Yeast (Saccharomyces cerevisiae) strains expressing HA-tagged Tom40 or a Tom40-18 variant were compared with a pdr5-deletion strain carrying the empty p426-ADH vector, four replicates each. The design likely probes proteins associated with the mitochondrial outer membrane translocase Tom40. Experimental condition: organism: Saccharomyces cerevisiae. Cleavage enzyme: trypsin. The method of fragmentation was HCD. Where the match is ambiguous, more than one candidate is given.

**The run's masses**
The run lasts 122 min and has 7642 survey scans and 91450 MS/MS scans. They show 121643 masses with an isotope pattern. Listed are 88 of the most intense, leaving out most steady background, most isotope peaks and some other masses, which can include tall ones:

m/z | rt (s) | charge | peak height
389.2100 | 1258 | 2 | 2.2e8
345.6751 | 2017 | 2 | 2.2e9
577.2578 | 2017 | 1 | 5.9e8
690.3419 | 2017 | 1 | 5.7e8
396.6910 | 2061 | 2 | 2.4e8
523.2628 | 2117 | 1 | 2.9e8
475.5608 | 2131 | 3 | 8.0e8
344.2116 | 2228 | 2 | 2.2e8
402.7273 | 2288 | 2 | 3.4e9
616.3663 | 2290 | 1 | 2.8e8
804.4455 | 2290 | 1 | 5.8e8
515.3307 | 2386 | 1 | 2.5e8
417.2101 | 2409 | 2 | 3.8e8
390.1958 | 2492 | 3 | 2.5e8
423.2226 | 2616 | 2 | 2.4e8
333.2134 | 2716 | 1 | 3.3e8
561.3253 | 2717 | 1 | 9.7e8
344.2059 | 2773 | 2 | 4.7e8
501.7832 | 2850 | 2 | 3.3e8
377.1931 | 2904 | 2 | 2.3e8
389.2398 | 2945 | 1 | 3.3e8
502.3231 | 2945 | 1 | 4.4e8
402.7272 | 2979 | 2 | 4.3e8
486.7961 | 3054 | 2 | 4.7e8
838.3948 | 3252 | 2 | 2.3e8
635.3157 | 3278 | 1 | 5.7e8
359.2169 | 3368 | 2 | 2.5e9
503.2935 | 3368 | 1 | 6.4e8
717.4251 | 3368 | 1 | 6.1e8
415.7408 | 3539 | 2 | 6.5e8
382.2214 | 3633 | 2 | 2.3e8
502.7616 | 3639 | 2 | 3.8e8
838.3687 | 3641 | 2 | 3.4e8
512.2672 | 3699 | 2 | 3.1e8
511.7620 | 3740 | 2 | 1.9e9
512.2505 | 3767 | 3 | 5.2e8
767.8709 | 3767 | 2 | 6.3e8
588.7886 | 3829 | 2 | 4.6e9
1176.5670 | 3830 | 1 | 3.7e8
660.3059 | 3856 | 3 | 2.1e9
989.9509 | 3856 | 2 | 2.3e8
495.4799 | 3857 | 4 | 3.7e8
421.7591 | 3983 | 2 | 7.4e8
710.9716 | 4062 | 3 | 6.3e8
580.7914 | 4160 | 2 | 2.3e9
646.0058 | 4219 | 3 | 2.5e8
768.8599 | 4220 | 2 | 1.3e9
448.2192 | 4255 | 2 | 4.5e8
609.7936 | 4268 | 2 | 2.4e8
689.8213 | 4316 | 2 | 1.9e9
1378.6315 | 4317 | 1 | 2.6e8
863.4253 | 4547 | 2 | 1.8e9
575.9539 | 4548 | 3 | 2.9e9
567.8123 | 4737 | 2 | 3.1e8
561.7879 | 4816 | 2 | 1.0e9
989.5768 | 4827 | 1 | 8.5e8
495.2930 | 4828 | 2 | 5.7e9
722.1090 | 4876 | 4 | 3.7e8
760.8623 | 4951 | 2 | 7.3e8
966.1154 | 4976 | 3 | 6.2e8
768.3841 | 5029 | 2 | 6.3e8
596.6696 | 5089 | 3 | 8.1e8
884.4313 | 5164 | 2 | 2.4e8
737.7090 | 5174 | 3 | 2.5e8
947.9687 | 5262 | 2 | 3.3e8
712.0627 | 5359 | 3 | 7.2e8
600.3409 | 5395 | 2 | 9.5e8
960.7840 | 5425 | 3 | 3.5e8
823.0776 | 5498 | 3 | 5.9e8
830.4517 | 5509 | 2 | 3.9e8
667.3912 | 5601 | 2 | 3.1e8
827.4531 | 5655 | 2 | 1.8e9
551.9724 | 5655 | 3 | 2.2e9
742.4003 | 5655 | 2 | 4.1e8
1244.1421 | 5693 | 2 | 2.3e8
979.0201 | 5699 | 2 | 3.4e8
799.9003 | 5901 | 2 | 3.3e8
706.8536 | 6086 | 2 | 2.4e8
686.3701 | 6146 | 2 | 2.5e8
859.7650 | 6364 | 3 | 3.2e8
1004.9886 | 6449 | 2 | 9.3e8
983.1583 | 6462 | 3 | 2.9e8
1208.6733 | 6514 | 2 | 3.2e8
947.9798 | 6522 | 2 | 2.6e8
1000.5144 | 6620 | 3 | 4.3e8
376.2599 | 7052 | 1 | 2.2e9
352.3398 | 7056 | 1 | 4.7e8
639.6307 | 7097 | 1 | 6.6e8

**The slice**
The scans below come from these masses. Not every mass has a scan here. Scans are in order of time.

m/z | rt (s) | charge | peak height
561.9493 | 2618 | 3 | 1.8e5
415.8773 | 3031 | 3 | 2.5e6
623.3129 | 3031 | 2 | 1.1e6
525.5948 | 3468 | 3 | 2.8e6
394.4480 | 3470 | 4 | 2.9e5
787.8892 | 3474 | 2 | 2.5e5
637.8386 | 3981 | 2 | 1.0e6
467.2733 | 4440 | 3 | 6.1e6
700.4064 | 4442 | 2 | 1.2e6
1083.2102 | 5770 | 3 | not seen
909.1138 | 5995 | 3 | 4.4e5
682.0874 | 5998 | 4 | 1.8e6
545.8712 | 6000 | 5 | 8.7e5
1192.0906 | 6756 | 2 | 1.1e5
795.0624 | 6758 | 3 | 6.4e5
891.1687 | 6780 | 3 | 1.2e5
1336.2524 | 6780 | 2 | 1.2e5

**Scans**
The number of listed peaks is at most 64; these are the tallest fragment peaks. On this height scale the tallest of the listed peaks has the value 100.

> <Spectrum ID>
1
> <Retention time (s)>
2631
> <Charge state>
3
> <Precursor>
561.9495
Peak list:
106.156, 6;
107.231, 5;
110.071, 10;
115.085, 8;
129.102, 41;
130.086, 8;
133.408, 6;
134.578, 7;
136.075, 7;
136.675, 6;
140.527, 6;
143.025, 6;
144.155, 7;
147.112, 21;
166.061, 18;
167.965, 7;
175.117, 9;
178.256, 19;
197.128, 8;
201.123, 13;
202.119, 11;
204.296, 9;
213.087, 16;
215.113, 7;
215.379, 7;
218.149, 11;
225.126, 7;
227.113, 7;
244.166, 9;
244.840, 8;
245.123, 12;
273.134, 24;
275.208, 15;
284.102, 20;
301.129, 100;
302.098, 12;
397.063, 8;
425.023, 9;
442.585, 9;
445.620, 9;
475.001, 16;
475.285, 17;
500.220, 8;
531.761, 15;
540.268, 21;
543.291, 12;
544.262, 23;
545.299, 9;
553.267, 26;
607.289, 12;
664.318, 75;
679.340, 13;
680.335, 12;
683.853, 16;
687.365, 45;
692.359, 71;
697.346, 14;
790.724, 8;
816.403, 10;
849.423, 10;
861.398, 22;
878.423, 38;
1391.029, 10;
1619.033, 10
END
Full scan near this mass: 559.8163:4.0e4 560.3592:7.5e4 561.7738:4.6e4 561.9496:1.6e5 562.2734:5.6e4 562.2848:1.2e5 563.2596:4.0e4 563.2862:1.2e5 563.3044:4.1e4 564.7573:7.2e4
Explained peaks: y1 147.112, y2 275.208, y4 475.285, y6 687.365, y7 816.403, y12(2+) 692.359, b2 301.129, y1-H2O 129.102, y1-NH3 130.086, y12-NH3(2+) 683.853, a2 273.134, internal-PDINKE 697.346, imm(H) 110.071, imm(Y) 136.075
Best match: YHPDINKEPDAEKK
Chance of being right: 0.90
Competing matches: none

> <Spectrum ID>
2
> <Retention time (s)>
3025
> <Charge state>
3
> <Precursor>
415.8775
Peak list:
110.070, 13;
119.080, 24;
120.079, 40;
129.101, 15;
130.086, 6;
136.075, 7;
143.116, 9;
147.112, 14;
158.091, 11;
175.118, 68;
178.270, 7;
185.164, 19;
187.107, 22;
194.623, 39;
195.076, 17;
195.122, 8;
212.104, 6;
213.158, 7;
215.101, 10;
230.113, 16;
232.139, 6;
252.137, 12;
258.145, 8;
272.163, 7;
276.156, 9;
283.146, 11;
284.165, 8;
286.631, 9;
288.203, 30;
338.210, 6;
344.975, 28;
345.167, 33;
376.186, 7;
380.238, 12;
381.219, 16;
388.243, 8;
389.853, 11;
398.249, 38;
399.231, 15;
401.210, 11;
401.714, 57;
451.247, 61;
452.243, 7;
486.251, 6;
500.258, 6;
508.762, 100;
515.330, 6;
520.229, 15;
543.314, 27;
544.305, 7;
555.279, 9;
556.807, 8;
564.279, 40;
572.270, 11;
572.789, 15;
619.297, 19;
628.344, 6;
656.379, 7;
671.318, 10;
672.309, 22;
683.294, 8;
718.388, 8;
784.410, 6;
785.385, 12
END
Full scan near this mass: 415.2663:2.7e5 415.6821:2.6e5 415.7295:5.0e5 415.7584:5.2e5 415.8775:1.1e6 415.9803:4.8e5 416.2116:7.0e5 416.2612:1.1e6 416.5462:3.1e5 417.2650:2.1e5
Explained peaks: y1 175.118, y3 388.243, y3(2+) 194.623, y4(2+) 252.137, y6(2+) 345.167, y7(2+) 401.714, y8(2+) 451.247, y9(2+) 508.762, y10(2+) 572.789, b2 230.113, y1-NH3 158.091, y4-NH3 486.251, y6-H2O 671.318, y6-NH3 672.309, y7-H2O 784.410, y7-NH3 785.385, y10-NH3(2+) 564.279, b2-H2O 212.104, internal-VL-CO 185.164, internal-DV-CO 187.107, internal-VL 213.158, internal-DV 215.101
Best match: TQDVLGEN[+0.9840]GRR
Chance of being right: 0.99
Competing matches: none

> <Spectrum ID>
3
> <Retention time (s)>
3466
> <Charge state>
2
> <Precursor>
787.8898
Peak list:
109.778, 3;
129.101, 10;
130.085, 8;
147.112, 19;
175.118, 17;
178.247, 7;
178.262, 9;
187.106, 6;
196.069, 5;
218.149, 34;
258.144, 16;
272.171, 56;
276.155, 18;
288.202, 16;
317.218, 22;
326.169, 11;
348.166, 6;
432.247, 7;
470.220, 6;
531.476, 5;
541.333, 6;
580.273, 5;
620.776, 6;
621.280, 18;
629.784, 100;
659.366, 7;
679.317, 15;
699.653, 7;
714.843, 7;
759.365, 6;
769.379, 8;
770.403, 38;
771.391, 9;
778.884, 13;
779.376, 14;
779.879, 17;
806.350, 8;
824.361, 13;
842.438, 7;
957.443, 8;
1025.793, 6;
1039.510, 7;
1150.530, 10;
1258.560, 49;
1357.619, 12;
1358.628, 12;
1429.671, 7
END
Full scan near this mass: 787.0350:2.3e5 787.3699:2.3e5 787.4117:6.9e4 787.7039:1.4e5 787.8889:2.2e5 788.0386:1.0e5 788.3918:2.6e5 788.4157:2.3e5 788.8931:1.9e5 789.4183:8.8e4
Explained peaks: y1 147.112, y2 218.149, y3 317.218, y4 432.247, b6 769.379, b8 957.443, b10 1258.560, b10(2+) 629.784, b11 1357.619, b11(2+) 679.317, b12(2+) 714.843, y1-H2O 129.101, y1-NH3 130.085, b8-H2O(2+) 470.220, b10-H2O(2+) 620.776, b10-NH3(2+) 621.280, p-H2O(2+) 778.884, p-NH3(2+) 779.376, p-NH3(2+) iso1 779.879, b11 iso1 1358.628
Best match: RPTHYNTSWDVAK
Chance of being right: 0.99
Competing matches: none

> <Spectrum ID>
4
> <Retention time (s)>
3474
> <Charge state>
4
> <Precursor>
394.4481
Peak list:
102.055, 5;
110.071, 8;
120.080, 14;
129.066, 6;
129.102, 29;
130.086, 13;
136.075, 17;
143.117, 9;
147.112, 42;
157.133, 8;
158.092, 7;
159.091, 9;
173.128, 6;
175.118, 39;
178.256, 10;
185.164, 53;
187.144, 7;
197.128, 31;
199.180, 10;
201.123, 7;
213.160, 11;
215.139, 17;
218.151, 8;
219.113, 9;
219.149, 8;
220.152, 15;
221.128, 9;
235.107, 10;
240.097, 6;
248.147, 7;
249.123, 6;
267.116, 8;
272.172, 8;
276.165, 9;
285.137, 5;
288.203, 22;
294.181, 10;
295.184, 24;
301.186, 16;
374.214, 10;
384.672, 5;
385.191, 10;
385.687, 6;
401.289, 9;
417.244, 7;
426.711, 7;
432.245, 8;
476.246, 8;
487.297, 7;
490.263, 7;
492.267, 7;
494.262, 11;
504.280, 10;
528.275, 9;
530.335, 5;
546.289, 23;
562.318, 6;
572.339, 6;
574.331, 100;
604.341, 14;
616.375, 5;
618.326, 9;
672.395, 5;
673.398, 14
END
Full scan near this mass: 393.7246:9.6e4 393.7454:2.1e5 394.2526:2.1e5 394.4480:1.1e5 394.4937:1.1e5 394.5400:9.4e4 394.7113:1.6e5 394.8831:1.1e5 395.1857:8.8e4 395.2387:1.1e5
Same neutral mass as scan 3, at another charge and at about the same time. Shared peaks include that scan's y1, y2 and y4.
Explained peaks: y1 147.112, y2 218.151, y4 432.245, y5 618.326, b4 492.267, b5(3+) 219.113, b6(2+) 385.191, y1-H2O 129.102, y1-NH3 130.086, y2-NH3 201.123, b7-H2O(2+) 426.711, imm(H) 110.071, imm(Y) 136.075, imm(W) 159.091
Best match: RPTHYNTSWDVAK
Chance of being right: 0.99
Competing matches: none

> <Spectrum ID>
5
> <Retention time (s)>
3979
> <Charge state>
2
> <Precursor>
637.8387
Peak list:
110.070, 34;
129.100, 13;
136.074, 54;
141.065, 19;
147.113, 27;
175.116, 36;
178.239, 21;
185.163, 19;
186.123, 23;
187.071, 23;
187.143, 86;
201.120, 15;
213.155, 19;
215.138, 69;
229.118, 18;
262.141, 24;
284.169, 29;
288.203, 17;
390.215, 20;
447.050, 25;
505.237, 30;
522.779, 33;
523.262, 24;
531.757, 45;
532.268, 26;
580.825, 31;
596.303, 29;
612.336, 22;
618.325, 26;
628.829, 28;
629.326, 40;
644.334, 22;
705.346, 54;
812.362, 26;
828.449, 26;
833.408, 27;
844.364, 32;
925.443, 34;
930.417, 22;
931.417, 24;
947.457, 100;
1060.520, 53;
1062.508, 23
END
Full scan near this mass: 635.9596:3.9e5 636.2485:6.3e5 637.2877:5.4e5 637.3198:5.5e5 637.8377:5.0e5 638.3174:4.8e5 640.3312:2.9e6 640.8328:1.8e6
Explained peaks: y1 175.116, y3 390.215, y4 505.237, y5 618.325, y6 705.346, y7 833.408, y8 947.457, y9 1060.520, b2 215.138, y8-NH3 930.417, a2 187.143, p-H2O(2+) 628.829, p-NH3(2+) 629.326, internal-ID 229.118, y8-NH3 iso1 931.417
Best match: TLINQSIDSQR
Chance of being right: 0.99
Competing matches: none

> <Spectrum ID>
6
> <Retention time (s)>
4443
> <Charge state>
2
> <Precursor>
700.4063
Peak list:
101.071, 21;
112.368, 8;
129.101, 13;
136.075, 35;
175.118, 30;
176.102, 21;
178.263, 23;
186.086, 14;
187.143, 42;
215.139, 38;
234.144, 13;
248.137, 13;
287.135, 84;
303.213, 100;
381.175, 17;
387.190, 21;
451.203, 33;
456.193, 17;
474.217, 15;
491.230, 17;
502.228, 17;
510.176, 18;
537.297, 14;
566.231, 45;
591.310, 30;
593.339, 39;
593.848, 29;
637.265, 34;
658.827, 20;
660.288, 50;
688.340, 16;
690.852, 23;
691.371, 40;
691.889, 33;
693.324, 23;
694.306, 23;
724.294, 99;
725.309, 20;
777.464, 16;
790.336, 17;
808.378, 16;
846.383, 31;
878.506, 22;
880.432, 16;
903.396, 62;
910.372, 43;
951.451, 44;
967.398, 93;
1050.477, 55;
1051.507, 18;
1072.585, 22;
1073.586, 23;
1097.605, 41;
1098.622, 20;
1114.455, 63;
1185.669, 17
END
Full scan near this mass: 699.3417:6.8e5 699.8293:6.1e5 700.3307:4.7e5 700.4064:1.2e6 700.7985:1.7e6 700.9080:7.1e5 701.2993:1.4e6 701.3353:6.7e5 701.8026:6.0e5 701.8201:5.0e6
Explained peaks: y1 175.118, y2 303.213, y6 777.464, y7 878.506, y9 1072.585, y10 1185.669, y10(2+) 593.339, b2 215.139, b10 1097.605, a2 187.143, p-NH3(2+) 691.889, y9 iso1 1073.586
Best match: TILGHTFVLDKR
Chance of being right: 0.99
Competing matches: none

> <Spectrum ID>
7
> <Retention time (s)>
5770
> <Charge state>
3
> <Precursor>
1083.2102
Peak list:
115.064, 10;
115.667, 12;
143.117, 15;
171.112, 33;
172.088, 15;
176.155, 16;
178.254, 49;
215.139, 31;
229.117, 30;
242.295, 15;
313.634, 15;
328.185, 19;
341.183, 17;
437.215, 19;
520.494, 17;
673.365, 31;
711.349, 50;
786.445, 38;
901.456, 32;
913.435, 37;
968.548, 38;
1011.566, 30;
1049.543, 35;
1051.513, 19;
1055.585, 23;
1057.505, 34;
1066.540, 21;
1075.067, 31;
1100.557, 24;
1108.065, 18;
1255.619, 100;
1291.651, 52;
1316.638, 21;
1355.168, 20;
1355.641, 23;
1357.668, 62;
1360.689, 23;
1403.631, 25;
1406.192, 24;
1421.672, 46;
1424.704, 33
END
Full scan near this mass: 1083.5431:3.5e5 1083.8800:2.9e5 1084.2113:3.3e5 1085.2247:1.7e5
Explained peaks: y5 673.365, y6 786.445, y7 901.456, y11 1421.672, y11(2+) 711.349, b2 171.112, b22(2+) 1100.557, y5-H2O(2+) 328.185, y11-CH4SO 1357.668, a2 143.117
Best match: GLLTSGAQSLVSKPVSEGDPEM[+15.9949]FDILQQER
Chance of being right: 0.60
Competing matches: none

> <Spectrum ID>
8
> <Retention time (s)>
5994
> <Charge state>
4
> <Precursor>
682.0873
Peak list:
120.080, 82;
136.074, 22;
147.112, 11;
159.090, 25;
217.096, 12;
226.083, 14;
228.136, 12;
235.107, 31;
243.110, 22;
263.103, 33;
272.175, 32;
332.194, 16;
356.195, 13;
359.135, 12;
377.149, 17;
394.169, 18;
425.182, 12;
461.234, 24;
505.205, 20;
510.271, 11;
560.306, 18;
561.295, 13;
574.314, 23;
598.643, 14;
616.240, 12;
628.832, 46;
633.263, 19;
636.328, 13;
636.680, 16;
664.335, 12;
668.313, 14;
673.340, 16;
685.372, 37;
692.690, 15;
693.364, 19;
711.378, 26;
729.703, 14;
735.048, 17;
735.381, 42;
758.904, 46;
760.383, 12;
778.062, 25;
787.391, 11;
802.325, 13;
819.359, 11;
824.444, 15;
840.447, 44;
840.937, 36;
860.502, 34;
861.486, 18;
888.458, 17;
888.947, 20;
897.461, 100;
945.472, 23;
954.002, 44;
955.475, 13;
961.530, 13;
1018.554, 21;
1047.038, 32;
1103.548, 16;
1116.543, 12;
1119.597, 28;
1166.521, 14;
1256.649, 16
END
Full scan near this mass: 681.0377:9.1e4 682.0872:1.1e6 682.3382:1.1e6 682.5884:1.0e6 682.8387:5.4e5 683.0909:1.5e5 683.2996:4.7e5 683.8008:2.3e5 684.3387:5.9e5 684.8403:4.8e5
Explained peaks: y1 147.112, y3 332.194, y4 461.234, y5 574.314, y6 711.378, y6(2+) 356.195, y8 961.530, y9 1018.554, y10 1119.597, y10(2+) 560.306, y11 1256.649, y11(2+) 628.832, y12(2+) 685.372, y13(2+) 758.904, y14(2+) 840.447, y15(2+) 897.461, y15(3+) 598.643, y16(2+) 954.002, y16(3+) 636.328, y17(2+) 1047.038, b2 263.103, b3 377.149, b4 505.205, b5 633.263, y6-H2O 693.364, y15-H2O(2+) 888.458, y15-NH3(2+) 888.947, y16-NH3(2+) 945.472, b3-H2O 359.135, b5-NH3 616.240, b6-NH3 802.325, a2 235.107, internal-IN 228.136, internal-NQ 243.110, internal-NYF 425.182, imm(F) 120.080, imm(Y) 136.074, imm(W) 159.090
Best match: FDNQQWINYFLHTGHLHIEGQK
Chance of being right: 0.99
Competing matches: none

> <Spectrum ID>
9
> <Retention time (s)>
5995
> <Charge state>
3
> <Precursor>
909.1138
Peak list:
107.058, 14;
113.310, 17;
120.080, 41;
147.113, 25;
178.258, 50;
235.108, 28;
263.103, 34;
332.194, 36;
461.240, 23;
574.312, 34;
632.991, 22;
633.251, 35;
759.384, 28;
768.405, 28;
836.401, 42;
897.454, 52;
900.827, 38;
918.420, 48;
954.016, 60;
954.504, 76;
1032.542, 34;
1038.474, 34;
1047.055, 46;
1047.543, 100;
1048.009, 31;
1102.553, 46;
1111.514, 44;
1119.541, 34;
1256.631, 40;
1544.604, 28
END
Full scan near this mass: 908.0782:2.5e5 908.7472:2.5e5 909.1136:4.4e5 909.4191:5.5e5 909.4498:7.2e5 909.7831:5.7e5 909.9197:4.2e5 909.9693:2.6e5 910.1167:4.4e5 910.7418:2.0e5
The same neutral mass as scan 8, in a different charge state and at about the same time. The peaks in common include that scan's y1, y3, y4, y5, y11, y15(2+), y16(2+) and y17(2+).
Explained peaks: y1 147.113, y3 332.194, y4 461.240, y5 574.312, y11 1256.631, y15(2+) 897.454, y16(2+) 954.016, y17(2+) 1047.055, b2 263.103, b5 633.251, y10-NH3 1102.553, a2 235.108, imm(F) 120.080
Best match: FDNQQWINYFLHTGHLHIEGQK
Chance of being right: 0.90
Competing matches: none

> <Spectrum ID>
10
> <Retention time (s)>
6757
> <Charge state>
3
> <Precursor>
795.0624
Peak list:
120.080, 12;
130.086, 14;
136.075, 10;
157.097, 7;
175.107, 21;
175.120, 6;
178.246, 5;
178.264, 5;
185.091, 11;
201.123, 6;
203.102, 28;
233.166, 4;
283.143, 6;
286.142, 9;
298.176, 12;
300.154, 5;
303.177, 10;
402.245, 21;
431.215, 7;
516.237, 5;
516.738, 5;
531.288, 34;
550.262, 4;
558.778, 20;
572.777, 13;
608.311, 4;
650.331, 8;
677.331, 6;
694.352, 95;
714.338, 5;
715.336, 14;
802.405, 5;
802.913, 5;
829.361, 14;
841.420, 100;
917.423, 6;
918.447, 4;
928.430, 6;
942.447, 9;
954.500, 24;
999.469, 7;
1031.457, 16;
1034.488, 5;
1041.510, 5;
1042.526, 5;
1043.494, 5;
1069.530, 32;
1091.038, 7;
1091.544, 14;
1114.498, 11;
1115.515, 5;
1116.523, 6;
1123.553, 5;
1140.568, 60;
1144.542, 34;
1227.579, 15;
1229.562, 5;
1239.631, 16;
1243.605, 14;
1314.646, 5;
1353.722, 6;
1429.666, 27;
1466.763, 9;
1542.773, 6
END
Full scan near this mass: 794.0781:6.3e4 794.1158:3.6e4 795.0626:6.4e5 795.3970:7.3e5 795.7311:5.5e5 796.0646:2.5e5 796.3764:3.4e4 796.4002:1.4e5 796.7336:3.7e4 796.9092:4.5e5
Explained peaks: y1 175.120, y2 303.177, y3 402.245, y4 531.288, y5 694.352, y6 841.420, y7 954.500, y8 1069.530, y9 1140.568, y10 1239.631, y12 1466.763, y13(2+) 802.405, y16(2+) 1034.488, y17(2+) 1091.038, b2 203.102, b4 431.215, b7 917.423, b8 1031.457, b8(2+) 516.237, b9 1144.542, b9(2+) 572.777, b10 1243.605, b11 1314.646, b12 1429.666, b12(2+) 715.336, b13 1542.773, y5-NH3 677.331, y9-NH3 1123.553, b2-H2O 185.091, b3-H2O 298.176, b15-NH3(2+) 918.447, a2 175.107, internal-VAD 286.142, internal-ADL 300.154, imm(F) 120.080, imm(Y) 136.075, b8(2+) iso1 516.738, y13(2+) iso1 802.913, y17(2+) iso1 1091.544
Best match: TTLDYWHNLVADLFYEVQR
Chance of being right: 0.99
Competing matches: none

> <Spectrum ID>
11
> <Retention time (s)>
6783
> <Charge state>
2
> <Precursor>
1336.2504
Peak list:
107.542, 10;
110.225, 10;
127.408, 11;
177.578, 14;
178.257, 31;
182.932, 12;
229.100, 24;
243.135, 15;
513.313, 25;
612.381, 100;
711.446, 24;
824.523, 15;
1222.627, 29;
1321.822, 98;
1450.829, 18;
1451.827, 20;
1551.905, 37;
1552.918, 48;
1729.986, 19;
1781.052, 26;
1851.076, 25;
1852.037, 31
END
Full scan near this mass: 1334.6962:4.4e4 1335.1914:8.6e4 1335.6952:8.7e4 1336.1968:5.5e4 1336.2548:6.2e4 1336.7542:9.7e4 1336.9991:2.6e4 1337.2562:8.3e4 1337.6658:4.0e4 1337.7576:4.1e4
Explained peaks: y5 612.381, y6 711.446, y7 824.523, y12 1321.822, y14 1551.905, y17 1851.076, y14 iso1 1552.918
Best match: SLSSVTFVAEVTEPSLSLLVPILNR
Chance of being right: 0.90
Competing matches: none

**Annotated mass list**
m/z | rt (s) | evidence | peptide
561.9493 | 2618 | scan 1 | YHPDINKEPDAEKK
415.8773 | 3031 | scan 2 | TQDVLGEN[+0.9840]GRR
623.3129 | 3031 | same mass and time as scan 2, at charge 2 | TQDVLGEN[+0.9840]GRR
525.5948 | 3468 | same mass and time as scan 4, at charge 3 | RPTHYNTSWDVAK
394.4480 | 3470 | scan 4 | RPTHYNTSWDVAK
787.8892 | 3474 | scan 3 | RPTHYNTSWDVAK
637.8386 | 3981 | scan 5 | TLINQSIDSQR
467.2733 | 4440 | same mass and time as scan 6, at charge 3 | TILGHTFVLDKR
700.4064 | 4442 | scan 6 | TILGHTFVLDKR
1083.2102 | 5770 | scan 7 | GLLTSGAQSLVSKPVSEGDPEM[+15.9949]FDILQQER (uncertain)
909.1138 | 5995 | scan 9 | FDNQQWINYFLHTGHLHIEGQK
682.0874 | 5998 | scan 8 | FDNQQWINYFLHTGHLHIEGQK
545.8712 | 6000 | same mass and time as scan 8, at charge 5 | FDNQQWINYFLHTGHLHIEGQK
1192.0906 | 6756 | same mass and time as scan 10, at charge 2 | TTLDYWHNLVADLFYEVQR
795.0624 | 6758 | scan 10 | TTLDYWHNLVADLFYEVQR
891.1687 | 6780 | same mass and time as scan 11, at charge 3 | SLSSVTFVAEVTEPSLSLLVPILNR
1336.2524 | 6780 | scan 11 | SLSSVTFVAEVTEPSLSLLVPILNR